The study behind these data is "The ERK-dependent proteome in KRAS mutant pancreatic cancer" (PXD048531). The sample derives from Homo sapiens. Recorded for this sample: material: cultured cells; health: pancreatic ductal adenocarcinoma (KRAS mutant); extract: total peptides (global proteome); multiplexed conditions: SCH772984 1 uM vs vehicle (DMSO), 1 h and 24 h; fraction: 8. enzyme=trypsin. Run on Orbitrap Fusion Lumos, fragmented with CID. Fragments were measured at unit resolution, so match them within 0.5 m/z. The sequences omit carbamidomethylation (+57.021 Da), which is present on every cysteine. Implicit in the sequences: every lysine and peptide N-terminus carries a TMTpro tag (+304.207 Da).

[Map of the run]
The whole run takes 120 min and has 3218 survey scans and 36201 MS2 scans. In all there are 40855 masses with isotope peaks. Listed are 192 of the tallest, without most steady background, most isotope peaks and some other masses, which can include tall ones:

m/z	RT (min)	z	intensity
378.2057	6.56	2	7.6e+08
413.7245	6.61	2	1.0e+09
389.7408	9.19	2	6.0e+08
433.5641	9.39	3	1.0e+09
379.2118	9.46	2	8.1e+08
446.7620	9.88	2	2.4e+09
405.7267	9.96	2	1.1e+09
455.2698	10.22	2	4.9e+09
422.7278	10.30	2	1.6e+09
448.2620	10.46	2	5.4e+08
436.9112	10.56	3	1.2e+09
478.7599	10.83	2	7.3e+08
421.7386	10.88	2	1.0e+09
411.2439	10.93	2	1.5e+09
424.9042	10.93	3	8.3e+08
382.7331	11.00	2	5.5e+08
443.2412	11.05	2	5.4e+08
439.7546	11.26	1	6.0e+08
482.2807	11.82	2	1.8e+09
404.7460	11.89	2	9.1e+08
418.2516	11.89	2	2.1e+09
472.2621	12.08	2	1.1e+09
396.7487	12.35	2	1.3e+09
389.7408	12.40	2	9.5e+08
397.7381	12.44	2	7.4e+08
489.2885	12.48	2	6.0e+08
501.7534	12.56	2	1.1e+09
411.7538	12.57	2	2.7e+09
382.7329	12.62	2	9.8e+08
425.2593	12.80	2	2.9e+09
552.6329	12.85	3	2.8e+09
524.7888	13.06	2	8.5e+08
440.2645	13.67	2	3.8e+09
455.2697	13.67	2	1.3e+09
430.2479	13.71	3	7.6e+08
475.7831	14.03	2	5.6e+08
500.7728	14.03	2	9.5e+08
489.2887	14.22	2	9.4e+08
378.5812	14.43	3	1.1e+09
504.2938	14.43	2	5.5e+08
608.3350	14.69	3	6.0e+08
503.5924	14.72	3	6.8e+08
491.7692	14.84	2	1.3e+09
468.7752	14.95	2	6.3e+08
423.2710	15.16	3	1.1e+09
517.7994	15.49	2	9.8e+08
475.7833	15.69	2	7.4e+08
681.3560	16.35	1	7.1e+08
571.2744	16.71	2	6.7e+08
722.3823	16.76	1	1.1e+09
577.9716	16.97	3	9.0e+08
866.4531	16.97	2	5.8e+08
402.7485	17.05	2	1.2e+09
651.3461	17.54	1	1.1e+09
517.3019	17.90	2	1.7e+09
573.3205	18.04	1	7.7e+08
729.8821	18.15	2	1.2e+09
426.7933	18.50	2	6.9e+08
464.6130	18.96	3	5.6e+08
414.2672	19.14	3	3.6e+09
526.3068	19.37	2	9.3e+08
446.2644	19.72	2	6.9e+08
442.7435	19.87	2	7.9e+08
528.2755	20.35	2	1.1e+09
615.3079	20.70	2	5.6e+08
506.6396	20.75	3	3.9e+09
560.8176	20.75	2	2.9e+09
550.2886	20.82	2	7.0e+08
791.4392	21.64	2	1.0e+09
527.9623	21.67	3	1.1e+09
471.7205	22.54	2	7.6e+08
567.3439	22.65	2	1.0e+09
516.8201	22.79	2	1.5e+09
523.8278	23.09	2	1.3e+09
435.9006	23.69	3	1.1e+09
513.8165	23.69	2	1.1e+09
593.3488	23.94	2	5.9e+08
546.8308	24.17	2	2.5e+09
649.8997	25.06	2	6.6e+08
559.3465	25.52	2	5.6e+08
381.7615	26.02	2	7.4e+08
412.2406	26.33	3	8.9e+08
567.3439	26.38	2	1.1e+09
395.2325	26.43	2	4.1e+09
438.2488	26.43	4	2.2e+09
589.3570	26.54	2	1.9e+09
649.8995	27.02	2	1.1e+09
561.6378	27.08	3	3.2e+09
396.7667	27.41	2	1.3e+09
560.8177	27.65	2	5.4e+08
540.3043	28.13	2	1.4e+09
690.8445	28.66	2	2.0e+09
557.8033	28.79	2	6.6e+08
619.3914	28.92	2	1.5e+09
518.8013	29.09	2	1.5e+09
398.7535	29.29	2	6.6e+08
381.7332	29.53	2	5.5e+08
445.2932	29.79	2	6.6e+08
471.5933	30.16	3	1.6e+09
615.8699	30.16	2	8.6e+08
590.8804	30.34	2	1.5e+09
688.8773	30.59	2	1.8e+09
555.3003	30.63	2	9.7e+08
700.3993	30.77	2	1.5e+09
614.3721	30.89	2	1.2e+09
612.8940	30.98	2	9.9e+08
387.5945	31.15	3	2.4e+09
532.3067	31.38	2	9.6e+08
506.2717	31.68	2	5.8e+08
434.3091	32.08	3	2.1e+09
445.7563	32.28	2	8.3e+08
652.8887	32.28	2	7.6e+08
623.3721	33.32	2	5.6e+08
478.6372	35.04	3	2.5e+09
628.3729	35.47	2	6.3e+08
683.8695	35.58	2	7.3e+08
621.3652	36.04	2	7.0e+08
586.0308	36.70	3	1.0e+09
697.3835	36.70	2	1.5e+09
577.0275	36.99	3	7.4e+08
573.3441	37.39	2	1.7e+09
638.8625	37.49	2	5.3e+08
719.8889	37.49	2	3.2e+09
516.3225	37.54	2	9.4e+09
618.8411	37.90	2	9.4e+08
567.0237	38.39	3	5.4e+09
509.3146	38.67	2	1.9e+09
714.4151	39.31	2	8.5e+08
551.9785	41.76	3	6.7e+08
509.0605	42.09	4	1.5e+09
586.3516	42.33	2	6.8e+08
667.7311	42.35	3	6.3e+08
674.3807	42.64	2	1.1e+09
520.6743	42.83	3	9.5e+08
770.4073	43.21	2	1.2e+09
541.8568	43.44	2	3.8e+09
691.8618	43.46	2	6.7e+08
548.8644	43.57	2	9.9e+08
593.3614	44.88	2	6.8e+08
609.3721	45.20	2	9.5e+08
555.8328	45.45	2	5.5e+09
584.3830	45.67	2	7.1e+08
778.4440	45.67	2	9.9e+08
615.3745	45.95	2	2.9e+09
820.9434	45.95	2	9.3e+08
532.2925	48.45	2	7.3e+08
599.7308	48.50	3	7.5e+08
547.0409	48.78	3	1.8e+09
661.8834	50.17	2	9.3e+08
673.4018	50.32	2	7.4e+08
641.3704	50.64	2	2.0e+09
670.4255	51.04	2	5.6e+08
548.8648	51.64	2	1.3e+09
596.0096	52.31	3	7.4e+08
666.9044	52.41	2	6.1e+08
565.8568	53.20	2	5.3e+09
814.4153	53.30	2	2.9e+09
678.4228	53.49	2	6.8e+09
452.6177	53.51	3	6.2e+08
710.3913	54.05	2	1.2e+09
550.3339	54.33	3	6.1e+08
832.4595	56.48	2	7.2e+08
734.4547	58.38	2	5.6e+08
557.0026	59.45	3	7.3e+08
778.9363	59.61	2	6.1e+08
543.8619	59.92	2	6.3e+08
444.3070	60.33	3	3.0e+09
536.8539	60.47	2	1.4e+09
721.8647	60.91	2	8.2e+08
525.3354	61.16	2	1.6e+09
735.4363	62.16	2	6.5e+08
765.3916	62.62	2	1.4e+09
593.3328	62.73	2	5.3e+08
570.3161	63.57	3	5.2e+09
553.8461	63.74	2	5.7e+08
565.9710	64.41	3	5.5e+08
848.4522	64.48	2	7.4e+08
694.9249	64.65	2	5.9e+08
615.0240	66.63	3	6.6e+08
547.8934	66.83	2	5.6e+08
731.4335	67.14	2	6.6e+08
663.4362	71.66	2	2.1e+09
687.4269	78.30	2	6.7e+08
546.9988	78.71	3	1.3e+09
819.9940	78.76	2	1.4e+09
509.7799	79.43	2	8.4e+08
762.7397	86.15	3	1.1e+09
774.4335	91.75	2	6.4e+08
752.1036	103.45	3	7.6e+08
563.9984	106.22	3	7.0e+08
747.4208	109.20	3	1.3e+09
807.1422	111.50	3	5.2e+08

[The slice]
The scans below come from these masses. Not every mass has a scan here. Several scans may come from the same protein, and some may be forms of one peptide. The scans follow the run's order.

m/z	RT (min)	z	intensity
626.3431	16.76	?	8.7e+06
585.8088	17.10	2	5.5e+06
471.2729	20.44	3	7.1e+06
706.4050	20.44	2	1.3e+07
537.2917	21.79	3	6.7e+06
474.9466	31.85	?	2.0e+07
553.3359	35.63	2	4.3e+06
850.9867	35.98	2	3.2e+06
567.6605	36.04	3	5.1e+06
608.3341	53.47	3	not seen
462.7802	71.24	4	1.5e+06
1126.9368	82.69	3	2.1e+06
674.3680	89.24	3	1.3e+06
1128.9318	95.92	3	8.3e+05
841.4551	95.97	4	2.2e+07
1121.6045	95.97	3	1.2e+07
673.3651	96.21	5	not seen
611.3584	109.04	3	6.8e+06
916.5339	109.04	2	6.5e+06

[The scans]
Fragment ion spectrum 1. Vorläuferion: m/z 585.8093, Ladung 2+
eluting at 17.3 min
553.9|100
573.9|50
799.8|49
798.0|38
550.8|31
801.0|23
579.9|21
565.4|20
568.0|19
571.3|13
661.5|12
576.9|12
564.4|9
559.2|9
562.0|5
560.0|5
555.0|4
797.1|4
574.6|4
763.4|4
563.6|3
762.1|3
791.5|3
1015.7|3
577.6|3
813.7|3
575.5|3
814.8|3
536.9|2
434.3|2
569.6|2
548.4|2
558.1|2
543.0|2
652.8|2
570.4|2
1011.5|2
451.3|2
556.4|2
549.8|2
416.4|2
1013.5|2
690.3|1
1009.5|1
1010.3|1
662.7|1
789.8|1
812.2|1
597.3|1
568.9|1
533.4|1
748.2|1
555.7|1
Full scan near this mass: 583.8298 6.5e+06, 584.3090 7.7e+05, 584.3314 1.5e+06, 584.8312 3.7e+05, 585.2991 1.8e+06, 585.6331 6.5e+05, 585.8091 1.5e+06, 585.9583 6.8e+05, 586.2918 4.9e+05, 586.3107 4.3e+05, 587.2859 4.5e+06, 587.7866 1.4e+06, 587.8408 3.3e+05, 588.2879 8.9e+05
Assigned peaks: none
Possible peptides: unknown

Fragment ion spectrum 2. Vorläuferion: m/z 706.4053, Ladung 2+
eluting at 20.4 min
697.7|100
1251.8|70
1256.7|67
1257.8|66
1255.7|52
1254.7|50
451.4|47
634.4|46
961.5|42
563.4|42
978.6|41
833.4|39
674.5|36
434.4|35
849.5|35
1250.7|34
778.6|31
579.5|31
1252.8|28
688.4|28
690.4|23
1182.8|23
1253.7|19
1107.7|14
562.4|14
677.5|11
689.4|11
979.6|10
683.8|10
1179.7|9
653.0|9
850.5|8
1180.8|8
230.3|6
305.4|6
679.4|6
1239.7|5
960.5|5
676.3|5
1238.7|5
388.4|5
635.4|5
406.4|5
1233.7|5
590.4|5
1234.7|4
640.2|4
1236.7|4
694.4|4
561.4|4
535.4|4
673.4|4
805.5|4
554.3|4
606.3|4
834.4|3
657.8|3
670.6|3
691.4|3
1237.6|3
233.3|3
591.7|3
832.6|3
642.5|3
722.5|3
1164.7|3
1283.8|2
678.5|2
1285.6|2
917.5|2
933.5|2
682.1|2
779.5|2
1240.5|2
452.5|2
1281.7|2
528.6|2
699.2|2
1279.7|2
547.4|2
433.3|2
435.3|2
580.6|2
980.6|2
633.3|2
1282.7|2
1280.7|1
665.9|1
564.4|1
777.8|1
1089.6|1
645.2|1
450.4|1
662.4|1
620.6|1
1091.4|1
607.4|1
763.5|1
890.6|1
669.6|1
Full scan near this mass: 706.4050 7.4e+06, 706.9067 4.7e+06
Assigned peaks:
697.7 prec-H2O²⁺
451.4 y1
634.4 b3
961.5 b6
563.4 b2
978.6 y6
833.4 b5
434.4 b1
849.5 y5
778.6 y4
579.5 y2
688.4 b4-NH3
690.4 y3-NH3
562.4 y2-NH3
677.5 a4
689.4 b4-NH3 isotope
979.6 y6 isotope
850.5 y5 isotope
635.4 b3 isotope
406.4 a1
561.4 y2-H2O
535.4 a2
805.5 a5
834.4 b5 isotope
691.4 y3-NH3 isotope
832.6 y5-NH3
933.5 a6
779.5 y4 isotope
452.5 y1 isotope
435.3 b1 isotope
580.6 y2 isotope
564.4 b2 isotope
Possible peptides:
1. EEAAQQK (0.85)
2. other (0.15)
From: Protein MON2 homolog (MON2, Q7Z3U7)

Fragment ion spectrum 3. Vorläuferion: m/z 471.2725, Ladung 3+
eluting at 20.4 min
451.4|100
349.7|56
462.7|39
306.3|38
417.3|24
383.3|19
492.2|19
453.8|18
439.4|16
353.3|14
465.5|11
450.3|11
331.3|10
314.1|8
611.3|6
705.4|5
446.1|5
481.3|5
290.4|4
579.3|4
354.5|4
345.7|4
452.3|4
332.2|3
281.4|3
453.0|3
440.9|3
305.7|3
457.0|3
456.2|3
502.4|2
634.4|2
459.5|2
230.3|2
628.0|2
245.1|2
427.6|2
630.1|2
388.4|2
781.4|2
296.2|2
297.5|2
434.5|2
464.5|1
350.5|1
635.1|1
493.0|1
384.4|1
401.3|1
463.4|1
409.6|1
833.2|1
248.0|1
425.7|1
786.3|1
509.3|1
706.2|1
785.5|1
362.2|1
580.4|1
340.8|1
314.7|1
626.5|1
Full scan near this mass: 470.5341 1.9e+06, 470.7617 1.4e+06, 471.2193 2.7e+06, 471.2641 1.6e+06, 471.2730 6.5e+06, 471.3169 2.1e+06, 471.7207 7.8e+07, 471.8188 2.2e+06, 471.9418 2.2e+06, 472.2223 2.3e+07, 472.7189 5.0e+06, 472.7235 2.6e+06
Same neutral mass as scan 2, at another charge and at about the same time. Shared peaks include that scan's b3, y1 and y2.
Assigned peaks:
451.4 y1
417.3 b5²⁺
353.3 b4²⁺
465.5 prec-H2O³⁺
705.4 b4
579.3 y2
452.3 y1 isotope
634.4 b3
706.2 b4 isotope
580.4 y2 isotope
Possible peptides:
1. EEAAQQK (0.98)
From: Protein MON2 homolog (MON2, Q7Z3U7)

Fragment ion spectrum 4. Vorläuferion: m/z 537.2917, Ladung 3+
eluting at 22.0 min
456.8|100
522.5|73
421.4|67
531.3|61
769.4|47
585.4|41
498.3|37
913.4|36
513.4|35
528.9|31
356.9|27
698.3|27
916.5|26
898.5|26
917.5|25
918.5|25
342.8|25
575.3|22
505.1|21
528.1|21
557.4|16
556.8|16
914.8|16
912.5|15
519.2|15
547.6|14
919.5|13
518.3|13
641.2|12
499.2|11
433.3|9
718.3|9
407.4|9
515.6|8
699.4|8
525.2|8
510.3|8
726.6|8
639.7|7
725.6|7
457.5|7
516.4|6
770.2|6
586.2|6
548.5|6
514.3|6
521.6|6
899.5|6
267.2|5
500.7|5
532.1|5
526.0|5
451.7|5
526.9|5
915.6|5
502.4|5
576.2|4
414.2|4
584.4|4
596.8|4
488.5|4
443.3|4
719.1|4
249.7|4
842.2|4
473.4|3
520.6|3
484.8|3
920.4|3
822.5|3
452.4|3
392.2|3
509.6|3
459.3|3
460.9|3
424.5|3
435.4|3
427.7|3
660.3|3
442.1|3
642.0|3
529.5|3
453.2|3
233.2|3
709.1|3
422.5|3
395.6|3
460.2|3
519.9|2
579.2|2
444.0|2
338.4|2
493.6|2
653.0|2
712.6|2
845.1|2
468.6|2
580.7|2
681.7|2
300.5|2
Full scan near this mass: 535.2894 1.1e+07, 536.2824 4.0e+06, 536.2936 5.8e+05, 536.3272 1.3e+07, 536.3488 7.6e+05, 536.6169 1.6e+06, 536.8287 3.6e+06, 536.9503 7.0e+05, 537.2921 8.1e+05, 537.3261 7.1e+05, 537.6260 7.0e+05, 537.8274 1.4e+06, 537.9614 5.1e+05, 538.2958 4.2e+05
Assigned peaks:
456.8 b6²⁺
421.4 b5²⁺
531.3 prec-H2O³⁺
769.4 y7
585.4 y5
498.3 y4
513.4 b7²⁺
356.9 b4²⁺
698.3 y6
898.5 y8
575.3 b3
556.8 b8²⁺
912.5 b6
518.3 y9²⁺
499.2 y4 isotope
718.3 b11²⁺
699.4 y6 isotope
770.2 y7 isotope
586.2 y5 isotope
899.5 y8 isotope
576.2 b3 isotope
Possible peptides:
1. AQAHEALSPPER (0.99)
From: TRPM8 channel-associated factor 2 (TCAF2, A6NFQ2)

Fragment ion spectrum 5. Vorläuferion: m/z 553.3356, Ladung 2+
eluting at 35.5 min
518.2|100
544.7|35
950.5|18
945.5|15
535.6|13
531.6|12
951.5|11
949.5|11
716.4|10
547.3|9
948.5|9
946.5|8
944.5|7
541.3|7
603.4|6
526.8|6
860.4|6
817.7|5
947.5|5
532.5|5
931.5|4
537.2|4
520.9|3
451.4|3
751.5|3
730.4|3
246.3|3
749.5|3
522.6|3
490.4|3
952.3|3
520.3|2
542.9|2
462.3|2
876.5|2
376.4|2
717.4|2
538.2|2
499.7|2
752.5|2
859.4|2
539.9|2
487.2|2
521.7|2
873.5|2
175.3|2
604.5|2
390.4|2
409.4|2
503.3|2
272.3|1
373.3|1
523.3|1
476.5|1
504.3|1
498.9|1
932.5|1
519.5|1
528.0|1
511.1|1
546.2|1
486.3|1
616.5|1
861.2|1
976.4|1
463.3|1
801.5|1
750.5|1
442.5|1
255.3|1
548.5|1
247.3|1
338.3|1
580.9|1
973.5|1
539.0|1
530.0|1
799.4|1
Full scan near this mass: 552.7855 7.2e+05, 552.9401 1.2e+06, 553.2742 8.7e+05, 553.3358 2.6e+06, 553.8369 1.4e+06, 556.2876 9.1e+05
Assigned peaks:
544.7 prec-H2O²⁺
716.4 b4
603.4 b3
817.7 b5
931.5 b6
730.4 y6
490.4 b2
462.3 a2
376.4 b1
717.4 b4 isotope
604.5 b3 isotope
932.5 b6 isotope
Possible peptides:
1. ANILTNR (0.99)
From: Mid1-interacting protein 1 (MID1IP1, Q9NPA3)

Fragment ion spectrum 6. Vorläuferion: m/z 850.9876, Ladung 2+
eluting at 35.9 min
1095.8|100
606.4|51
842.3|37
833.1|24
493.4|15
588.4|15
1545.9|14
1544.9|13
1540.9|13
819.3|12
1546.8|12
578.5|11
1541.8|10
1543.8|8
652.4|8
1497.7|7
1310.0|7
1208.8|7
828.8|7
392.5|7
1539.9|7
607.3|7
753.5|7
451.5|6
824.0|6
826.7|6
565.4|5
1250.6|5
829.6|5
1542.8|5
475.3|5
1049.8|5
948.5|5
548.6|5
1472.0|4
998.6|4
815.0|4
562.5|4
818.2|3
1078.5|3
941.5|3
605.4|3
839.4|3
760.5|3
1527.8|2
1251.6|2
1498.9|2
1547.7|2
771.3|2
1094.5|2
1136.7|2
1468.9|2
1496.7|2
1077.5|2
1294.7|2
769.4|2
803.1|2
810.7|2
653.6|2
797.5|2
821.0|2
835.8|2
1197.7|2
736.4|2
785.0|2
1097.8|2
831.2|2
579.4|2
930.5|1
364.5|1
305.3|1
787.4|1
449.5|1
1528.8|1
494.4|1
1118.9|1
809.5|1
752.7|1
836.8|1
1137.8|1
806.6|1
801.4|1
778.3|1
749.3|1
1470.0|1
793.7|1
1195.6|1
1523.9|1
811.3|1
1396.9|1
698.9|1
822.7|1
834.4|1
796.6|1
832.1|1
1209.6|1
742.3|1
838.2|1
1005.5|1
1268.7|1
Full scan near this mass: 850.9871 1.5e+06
Assigned peaks:
1095.8 y8
606.4 b3
842.3 prec-H2O²⁺
493.4 b2
588.4 b3-H2O
578.5 a3
652.4 y3
1310.0 y10
1208.8 y9
392.5 b1
607.3 b3 isotope
753.5 y4
451.5 y1
565.4 y2
1250.6 b10
475.3 b2-H2O
1049.8 b8
948.5 b7
998.6 y7
941.5 y6
760.5 b5
1251.6 b10 isotope
1136.7 b9
494.4 b2 isotope
1137.8 b9 isotope
1209.6 y9 isotope
Possible peptides:
1. STLPGSTTSNK (0.99)
From: Trinucleotide repeat-containing gene 6B protein (TNRC6B, Q9UPQ9)

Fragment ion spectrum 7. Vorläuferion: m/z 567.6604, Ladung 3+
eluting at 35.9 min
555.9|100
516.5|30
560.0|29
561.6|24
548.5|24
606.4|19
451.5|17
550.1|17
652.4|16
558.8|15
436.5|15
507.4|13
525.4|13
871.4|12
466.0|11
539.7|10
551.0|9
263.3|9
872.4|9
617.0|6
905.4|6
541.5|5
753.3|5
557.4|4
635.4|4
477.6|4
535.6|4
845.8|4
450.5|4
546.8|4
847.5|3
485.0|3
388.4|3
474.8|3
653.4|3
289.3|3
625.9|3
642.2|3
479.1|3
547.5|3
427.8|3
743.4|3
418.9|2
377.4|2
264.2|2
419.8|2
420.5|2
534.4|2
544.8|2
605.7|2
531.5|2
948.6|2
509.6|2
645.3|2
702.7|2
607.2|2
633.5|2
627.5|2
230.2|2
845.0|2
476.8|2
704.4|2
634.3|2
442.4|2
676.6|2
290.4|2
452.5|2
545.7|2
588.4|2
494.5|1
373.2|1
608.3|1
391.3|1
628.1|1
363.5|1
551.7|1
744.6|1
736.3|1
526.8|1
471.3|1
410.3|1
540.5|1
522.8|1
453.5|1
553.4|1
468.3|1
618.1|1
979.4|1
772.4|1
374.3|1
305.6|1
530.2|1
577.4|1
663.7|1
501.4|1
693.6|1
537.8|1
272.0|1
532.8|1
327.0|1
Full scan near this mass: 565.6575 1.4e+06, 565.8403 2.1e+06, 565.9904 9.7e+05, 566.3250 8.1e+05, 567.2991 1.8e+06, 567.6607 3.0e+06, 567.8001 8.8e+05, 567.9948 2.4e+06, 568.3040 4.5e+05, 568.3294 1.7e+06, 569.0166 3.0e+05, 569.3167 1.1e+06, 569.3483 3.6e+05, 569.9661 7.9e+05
Same neutral mass as scan 6, in a different charge state and at about the same time. The peaks in common include that scan's b3, b7, y1, y3 and y4.
Assigned peaks:
516.5 b8-H2O²⁺
560.0 b9-H2O²⁺
561.6 prec-H2O³⁺
548.5 y8²⁺
606.4 b3
451.5 y1
652.4 y3
525.4 b8²⁺
466.0 b7-H2O²⁺
753.3 y4
635.4 y3-NH3
847.5 b6
474.8 b7²⁺
653.4 y3 isotope
625.9 b10²⁺
427.8 y5²⁺
948.6 b7
607.2 b3 isotope
452.5 y1 isotope
Possible peptides:
1. STLPGSTTSNK (0.99)
From: Trinucleotide repeat-containing gene 6B protein (TNRC6B, Q9UPQ9)

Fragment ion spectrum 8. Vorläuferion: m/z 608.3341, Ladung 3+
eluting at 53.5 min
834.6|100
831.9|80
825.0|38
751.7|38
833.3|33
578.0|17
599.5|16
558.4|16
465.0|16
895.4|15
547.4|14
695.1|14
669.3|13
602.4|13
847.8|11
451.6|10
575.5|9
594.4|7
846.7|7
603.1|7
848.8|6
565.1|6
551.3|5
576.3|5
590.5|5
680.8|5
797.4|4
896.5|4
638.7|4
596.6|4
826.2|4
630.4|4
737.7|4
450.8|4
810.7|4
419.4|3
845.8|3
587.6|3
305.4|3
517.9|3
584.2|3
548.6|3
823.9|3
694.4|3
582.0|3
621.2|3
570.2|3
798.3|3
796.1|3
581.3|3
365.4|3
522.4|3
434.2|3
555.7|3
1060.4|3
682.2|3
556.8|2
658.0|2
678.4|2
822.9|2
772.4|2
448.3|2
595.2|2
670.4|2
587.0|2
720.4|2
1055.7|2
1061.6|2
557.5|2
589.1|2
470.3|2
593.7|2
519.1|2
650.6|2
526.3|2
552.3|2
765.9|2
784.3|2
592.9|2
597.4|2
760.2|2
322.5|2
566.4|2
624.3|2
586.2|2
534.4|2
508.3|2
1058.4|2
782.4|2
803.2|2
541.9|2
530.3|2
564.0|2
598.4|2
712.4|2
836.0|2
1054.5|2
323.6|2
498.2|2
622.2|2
Assigned peaks:
825.0 b11²⁺
751.7 b10²⁺
578.0 b7²⁺
465.0 b5²⁺
895.4 y7
547.4 b2
695.1 b9²⁺
669.3 y5
602.4 prec-H2O³⁺
896.5 y7 isotope
548.6 b2 isotope
772.4 b4
448.3 y7²⁺
670.4 y5 isotope
Possible peptides:
1. NQPQRPESFLFR (0.99)
From: DISP complex protein LRCH3 (LRCH3, Q96II8)

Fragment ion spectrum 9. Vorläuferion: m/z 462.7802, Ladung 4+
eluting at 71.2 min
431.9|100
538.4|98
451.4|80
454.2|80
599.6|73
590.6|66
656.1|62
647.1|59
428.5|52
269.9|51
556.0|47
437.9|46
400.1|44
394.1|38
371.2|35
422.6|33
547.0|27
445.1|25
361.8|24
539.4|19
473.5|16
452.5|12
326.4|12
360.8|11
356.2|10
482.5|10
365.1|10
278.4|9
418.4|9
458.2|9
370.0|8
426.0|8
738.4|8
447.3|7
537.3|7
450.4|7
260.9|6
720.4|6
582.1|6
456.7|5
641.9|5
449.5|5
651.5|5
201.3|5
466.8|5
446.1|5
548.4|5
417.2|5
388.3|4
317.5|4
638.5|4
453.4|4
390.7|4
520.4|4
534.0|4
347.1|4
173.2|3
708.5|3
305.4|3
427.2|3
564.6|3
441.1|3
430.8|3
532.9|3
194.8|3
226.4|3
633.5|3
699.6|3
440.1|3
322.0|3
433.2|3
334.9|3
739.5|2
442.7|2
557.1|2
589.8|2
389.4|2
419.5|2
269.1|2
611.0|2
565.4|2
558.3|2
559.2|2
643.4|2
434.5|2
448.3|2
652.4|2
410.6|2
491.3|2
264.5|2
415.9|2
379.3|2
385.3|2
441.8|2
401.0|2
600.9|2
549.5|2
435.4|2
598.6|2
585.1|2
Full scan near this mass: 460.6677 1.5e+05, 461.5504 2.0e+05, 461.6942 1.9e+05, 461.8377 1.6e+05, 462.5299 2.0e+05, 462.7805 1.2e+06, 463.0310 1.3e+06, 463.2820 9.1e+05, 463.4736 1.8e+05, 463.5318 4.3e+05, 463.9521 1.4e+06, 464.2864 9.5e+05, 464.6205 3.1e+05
Assigned peaks:
431.9 b5²⁺
538.4 y2
451.4 y1
599.6 b8²⁺
590.6 y8²⁺ or b8-H2O²⁺
656.1 b9²⁺
647.1 b9-H2O²⁺ or y9²⁺
269.9 y2²⁺
556.0 b7²⁺
437.9 b9³⁺
400.1 b8³⁺
371.2 b7³⁺
547.0 b7-H2O²⁺
539.4 y2 isotope
473.5 b6-H2O²⁺
452.5 y1 isotope
326.4 y3²⁺
482.5 b6²⁺
278.4 b2²⁺
418.4 b1
458.2 prec-H2O⁴⁺
370.0 y4²⁺
738.4 y4
651.5 y3
739.5 y4 isotope
419.5 b1 isotope
652.4 y3 isotope
Possible peptides:
1. LHLGHTFSLSK (0.99)
From: Leucine--tRNA ligase, cytoplasmic (LARS1, Q9P2J5)

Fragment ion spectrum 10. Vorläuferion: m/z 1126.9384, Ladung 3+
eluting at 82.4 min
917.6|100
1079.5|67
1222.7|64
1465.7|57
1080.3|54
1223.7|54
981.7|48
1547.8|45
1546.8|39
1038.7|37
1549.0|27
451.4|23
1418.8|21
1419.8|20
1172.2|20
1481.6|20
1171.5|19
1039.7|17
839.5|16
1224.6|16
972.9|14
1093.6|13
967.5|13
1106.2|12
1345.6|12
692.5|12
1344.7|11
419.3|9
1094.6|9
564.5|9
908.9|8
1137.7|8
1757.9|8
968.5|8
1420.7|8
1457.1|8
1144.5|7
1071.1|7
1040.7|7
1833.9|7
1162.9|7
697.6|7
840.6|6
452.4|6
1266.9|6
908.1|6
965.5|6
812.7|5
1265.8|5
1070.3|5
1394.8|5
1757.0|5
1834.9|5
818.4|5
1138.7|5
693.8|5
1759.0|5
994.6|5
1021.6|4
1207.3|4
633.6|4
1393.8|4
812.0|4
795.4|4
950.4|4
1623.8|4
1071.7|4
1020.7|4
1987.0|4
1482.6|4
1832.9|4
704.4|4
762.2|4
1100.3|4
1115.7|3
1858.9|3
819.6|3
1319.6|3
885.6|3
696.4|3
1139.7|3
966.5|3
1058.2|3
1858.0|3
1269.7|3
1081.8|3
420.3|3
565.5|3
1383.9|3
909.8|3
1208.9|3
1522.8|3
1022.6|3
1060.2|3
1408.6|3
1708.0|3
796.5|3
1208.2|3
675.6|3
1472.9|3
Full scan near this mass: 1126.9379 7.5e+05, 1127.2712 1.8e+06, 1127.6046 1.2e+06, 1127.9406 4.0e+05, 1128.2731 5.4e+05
Assigned peaks:
1079.5 y16²⁺
1222.7 b8
1223.7 b8 isotope
1547.8 b11 isotope
1546.8 b11
1038.7 y6
451.4 y1
1418.8 b10
1419.8 b10 isotope
1171.5 b18²⁺
1039.7 y6 isotope
839.5 y4
1093.6 b7
967.5 y5
692.5 y3
1344.7 b21²⁺
419.3 b1
1094.6 b7 isotope
564.5 y2
1137.7 y7
968.5 y5 isotope
840.6 y4 isotope
452.4 y1 isotope
965.5 b6
1265.8 y8
1757.0 b13
818.4 b5
1138.7 y7 isotope
1393.8 y9
812.0 y11²⁺
1020.7 y6-H2O
704.4 b4
1858.9 b14 isotope
1319.6 b9
966.5 b6 isotope
1858.0 b14
565.5 y2 isotope
Possible peptides:
1. NPSTNFQEPVQPLTQQQVAQM[Oxidation]QLK (0.99)
From: Spermidine synthase (SRM, P19623)

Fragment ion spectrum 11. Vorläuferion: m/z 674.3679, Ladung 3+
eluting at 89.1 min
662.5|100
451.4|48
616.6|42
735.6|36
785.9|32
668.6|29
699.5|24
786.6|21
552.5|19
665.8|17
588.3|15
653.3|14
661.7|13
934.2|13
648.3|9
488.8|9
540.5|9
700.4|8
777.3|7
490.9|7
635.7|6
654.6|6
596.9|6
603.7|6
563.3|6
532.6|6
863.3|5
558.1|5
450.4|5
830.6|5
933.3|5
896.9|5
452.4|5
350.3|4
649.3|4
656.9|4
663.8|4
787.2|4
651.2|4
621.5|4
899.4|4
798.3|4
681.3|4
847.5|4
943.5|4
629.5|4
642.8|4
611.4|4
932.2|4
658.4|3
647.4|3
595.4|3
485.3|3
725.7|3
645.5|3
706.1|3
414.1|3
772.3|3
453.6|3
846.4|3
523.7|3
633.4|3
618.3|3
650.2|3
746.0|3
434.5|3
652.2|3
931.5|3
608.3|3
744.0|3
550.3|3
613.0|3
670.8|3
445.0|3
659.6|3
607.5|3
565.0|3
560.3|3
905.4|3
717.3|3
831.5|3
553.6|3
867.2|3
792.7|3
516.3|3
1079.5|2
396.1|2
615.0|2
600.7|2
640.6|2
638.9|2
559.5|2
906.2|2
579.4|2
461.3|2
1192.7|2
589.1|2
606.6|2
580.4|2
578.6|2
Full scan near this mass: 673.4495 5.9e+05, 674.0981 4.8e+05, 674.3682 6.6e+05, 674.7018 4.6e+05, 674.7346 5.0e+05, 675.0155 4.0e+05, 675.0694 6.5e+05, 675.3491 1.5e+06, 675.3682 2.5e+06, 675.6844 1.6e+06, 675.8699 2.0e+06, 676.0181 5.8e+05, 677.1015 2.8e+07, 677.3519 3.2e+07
Assigned peaks:
451.4 y1
735.6 b11²⁺ or b4
785.9 b12²⁺
668.6 prec-H2O³⁺
699.5 y3
552.5 y2
648.3 b3
488.8 b7²⁺
700.4 y3 isotope
452.4 y1 isotope
649.3 b3 isotope
553.6 y2 isotope
Possible peptides:
1. EDVSGIASCVFTK (0.99)
From: LLGL scribble cell polarity complex component 2 (LLGL2, Q6P1M3)

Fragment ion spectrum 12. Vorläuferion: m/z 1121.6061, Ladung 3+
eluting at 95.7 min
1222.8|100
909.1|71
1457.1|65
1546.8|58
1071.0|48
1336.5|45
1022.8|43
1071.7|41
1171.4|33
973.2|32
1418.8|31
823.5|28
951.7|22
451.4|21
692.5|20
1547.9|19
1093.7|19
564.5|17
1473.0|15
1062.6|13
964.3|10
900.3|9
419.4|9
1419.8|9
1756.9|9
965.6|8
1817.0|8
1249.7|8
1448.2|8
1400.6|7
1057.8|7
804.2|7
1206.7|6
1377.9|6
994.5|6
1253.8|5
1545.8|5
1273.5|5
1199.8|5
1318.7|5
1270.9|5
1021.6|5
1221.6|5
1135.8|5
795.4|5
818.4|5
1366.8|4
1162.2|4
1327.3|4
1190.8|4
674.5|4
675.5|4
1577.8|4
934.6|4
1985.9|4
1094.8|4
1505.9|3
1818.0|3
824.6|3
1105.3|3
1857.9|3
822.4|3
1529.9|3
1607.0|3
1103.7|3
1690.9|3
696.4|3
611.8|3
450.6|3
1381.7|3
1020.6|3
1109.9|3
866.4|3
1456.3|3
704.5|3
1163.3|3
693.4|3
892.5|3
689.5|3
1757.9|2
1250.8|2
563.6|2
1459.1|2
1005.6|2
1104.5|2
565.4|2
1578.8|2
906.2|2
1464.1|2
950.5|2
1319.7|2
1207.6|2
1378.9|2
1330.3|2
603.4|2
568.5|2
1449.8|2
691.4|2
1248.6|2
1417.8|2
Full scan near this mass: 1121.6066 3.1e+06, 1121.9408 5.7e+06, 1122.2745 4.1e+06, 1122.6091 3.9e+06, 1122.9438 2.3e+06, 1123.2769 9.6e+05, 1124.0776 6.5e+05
Compared with scan 10, this peptide measures about 16.00 Da lighter. Shared peaks include scan 10's b10, b11, b13, b14, b18²⁺, y1, y2 and y3. Moved by the same mass, divided by the ion's charge: that scan's b21²⁺ to 1336.5, y4 to 823.5, y5 to 951.7, y8 to 1249.7, y9 to 1377.9.
Assigned peaks:
1222.8 b8
909.1 y13²⁺
1457.1 b23²⁺
1546.8 b11
1071.0 y16²⁺
1336.5 b21²⁺
1022.8 y15²⁺ or y6
1171.4 b18²⁺
973.2 y14²⁺
1418.8 b10
823.5 y4
951.7 y5
451.4 y1
692.5 y3
1547.9 b11 isotope
1093.7 b7
564.5 y2
1473.0 y23²⁺
1062.6 y16-H2O²⁺ or y16-NH3²⁺
964.3 y14-H2O²⁺
900.3 y13-H2O²⁺
419.4 b1
1419.8 b10 isotope
1756.9 b13
1249.7 y8
1057.8 b16²⁺
1206.7 b19²⁺
1377.9 y9
1273.5 y19²⁺
1199.8 y18²⁺
1270.9 b20²⁺
1135.8 y17²⁺
818.4 b5
1162.2 b18-H2O²⁺
1327.3 b21-H2O²⁺
1190.8 y18-H2O²⁺
674.5 y3-H2O
1094.8 b7 isotope
1505.9 y10
824.6 y4 isotope
1857.9 b14
1529.9 b11-NH3
1607.0 y11
1103.7 y7-H2O
704.5 b4
693.4 y3 isotope
689.5 y9²⁺
1757.9 b13 isotope
1250.8 y8 isotope
565.4 y2 isotope
1378.9 y9 isotope
603.4 b3
Possible peptides:
1. NPSTNFQEPVQPLTQQQVAQMQLK (0.99)
From: Spermidine synthase (SRM, P19623)

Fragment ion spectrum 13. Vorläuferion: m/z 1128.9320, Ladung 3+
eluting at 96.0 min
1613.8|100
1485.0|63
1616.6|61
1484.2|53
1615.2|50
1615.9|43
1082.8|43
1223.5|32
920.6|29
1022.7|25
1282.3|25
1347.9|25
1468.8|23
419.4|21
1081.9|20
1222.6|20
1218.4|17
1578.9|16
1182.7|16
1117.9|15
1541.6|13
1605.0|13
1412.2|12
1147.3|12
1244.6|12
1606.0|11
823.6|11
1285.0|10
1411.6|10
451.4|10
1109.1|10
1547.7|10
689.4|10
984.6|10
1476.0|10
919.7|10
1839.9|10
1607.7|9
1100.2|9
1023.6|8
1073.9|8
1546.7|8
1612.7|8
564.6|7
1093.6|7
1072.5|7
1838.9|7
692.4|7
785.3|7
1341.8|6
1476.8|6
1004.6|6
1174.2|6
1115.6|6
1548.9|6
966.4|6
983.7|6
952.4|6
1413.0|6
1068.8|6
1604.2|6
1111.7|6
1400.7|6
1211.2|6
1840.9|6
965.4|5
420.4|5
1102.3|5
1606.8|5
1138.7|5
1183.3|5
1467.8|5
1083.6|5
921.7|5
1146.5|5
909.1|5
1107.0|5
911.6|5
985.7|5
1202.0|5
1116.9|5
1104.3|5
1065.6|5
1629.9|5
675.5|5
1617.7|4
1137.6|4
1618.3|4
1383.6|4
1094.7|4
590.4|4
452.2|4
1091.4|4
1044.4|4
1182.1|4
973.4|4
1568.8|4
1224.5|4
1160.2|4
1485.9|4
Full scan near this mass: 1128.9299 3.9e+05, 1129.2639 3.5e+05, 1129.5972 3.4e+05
Assigned peaks:
1484.2 y23²⁺
1022.7 y6
419.4 b1
1244.6 b8
823.6 y4
1411.6 b22²⁺
451.4 y1
689.4 y9²⁺
1023.6 y6 isotope
564.6 y2
1093.6 b7
692.4 y3
1068.8 b16²⁺
420.4 b1 isotope
1467.8 b23²⁺
909.1 y13²⁺
675.5 y3-NH3
1094.7 b7 isotope
452.2 y1 isotope
1568.8 b11
Possible peptides:
1. NPSTNFQEPVQPLTQQQVAQMQLK with a sodium ion in place of a proton (+21.982 Da) (unlocalised) (0.40)
2. other (0.60)
From: Spermidine synthase (SRM, P19623), if the peptide is right

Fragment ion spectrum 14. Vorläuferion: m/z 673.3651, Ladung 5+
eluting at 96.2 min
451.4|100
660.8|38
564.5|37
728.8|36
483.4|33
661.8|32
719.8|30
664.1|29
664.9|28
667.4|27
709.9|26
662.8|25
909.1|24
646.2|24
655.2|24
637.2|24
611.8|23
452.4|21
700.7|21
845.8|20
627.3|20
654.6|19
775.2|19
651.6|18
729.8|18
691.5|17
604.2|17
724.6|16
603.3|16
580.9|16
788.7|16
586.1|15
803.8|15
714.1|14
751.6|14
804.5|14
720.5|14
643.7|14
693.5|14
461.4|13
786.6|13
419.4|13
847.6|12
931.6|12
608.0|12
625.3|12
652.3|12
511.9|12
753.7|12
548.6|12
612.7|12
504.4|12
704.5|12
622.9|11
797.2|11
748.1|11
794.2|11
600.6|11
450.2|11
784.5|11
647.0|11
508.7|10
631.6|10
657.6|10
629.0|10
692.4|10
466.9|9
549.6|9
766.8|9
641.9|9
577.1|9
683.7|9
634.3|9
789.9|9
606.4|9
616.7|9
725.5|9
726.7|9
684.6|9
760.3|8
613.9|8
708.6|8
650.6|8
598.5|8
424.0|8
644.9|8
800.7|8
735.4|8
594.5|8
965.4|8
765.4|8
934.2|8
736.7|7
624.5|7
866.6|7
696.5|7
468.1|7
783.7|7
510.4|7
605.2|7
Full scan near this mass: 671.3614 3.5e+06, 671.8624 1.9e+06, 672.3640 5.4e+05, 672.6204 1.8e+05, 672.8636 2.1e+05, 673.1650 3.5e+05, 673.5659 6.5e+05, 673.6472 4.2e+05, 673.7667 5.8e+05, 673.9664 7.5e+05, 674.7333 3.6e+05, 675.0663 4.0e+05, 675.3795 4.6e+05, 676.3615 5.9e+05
Same neutral mass as scan 12, in a different charge state and at about the same time. The peaks in common include that scan's b1, b3, b4, y1, y2 and y13²⁺.
Assigned peaks:
451.4 y1
564.5 y2
483.4 b6²⁺
909.1 y13²⁺
452.4 y1 isotope
603.3 b3
419.4 b1
704.5 b4
965.4 b6
Possible peptides:
1. NPSTNFQEPVQPLTQQQVAQMQLK (0.99)
From: Spermidine synthase (SRM, P19623)

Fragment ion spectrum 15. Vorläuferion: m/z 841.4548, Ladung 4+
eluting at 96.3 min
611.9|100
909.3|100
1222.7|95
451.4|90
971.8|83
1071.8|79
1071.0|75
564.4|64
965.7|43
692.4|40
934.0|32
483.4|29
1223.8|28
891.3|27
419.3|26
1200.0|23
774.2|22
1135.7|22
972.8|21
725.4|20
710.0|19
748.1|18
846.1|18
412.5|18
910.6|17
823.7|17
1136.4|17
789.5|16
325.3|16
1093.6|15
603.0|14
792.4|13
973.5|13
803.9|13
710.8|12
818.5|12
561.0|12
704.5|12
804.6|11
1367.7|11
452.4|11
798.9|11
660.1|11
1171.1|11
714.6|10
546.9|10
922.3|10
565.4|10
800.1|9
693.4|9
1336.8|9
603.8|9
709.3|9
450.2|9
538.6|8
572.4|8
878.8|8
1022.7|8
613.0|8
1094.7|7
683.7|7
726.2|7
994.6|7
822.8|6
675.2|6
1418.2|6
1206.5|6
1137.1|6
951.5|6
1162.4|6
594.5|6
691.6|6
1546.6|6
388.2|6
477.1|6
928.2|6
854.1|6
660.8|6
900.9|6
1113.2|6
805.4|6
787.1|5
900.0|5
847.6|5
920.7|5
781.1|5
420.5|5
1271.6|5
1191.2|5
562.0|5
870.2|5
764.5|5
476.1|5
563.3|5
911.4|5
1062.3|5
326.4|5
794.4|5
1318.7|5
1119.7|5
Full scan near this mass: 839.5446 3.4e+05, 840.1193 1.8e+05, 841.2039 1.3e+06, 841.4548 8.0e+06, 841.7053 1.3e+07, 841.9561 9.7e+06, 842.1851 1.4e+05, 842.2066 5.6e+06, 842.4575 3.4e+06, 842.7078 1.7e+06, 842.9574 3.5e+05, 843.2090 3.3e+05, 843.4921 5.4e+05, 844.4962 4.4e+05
Same neutral mass as scan 14, in a different charge state and at about the same time. Recurring here: that scan's b1, b4, b6, y1, y2 and y13²⁺.
Assigned peaks:
611.9 b8²⁺
909.3 y13²⁺
1222.7 b8
451.4 y1
1071.0 y16²⁺
564.4 y2
965.7 b6
692.4 y3
1223.8 b8 isotope
419.3 b1
1200.0 y18²⁺
1135.7 y17²⁺
412.5 y4²⁺
823.7 y4
1093.6 b7
818.5 b5
704.5 b4
452.4 y1 isotope
1171.1 b18²⁺
565.4 y2 isotope
693.4 y3 isotope
1022.7 y6 or y15²⁺
1094.7 b7 isotope
951.5 y5
920.7 b14-H2O²⁺
420.5 b1 isotope
870.2 b13-H2O²⁺
Possible peptides:
1. NPSTNFQEPVQPLTQQQVAQMQLK (0.99)
From: Spermidine synthase (SRM, P19623)

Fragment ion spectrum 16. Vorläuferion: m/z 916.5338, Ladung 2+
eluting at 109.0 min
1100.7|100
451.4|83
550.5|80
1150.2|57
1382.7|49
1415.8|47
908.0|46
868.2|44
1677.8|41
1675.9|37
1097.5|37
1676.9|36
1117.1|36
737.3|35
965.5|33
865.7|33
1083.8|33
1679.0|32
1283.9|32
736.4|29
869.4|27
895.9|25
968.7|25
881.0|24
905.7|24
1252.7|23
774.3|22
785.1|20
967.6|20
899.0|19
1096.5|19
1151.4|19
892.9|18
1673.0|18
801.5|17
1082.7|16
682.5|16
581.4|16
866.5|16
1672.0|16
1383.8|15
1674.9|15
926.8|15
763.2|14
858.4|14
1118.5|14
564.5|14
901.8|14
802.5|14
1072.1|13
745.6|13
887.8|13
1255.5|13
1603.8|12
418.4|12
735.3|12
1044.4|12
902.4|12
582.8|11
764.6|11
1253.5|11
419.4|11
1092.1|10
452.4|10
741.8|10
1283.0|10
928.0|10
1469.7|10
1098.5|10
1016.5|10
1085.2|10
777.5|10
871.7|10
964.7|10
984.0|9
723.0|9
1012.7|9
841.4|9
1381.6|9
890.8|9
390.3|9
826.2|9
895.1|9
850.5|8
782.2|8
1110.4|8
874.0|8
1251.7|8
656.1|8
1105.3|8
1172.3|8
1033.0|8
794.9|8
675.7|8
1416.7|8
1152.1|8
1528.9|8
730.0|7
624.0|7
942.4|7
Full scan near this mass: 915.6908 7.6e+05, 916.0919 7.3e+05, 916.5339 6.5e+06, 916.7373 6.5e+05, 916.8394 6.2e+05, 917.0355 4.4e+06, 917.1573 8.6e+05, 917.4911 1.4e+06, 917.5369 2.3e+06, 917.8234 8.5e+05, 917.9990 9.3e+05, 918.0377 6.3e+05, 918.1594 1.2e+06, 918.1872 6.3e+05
Assigned peaks:
451.4 y1
550.5 y2
908.0 prec-H2O²⁺
865.7 y4
736.4 y3
967.6 b5
1096.5 b6
682.5 b3
581.4 b2
866.5 y4 isotope
418.4 b1
452.4 y1 isotope
964.7 y5
1381.6 b8
390.3 a1
850.5 b4-H2O
1251.7 y7
Possible peptides:
1. LYTWVEWVK (0.99)
From: Leucine--tRNA ligase, cytoplasmic (LARS1, Q9P2J5)

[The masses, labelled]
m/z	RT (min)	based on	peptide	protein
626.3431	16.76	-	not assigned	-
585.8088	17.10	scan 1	not assigned	-
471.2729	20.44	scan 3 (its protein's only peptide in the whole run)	EEAAQQK	MON2 (rests on one peptide)
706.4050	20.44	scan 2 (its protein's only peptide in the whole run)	EEAAQQK	MON2 (rests on one peptide)
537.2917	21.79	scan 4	AQAHEALSPPER	TCAF2
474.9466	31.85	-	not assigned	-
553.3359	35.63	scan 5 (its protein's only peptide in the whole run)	ANILTNR	MID1IP1 (rests on one peptide)
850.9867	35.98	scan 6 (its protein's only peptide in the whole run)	STLPGSTTSNK	TNRC6B (rests on one peptide)
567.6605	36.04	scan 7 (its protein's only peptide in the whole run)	STLPGSTTSNK	TNRC6B (rests on one peptide)
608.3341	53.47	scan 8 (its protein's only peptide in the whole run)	NQPQRPESFLFR	LRCH3 (rests on one peptide)
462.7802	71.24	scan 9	LHLGHTFSLSK	LARS1
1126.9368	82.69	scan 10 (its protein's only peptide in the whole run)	NPSTNFQEPVQPLTQQQVAQM[Oxidation]QLK	SRM (rests on one peptide)
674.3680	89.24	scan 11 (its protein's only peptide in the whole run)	EDVSGIASCVFTK	LLGL2 (rests on one peptide)
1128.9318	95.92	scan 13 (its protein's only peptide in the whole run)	NPSTNFQEPVQPLTQQQVAQMQLK with a sodium ion in place of a proton (+21.982 Da); the site is not settled (only a guess)	SRM, if the peptide is right (rests on one peptide)
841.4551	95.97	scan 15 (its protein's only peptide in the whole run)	NPSTNFQEPVQPLTQQQVAQMQLK	SRM (rests on one peptide)
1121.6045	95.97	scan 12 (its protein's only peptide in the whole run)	NPSTNFQEPVQPLTQQQVAQMQLK	SRM (rests on one peptide)
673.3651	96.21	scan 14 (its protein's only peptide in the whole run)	NPSTNFQEPVQPLTQQQVAQMQLK	SRM (rests on one peptide)
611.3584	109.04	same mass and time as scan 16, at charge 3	LYTWVEWVK	LARS1
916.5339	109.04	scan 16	LYTWVEWVK	LARS1

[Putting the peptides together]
- Scans 9 and 16: 2 peptides of Leucine--tRNA ligase, cytoplasmic (LARS1, Q9P2J5). These scans cover residues 59-69 and 767-775 of its 1176 residues.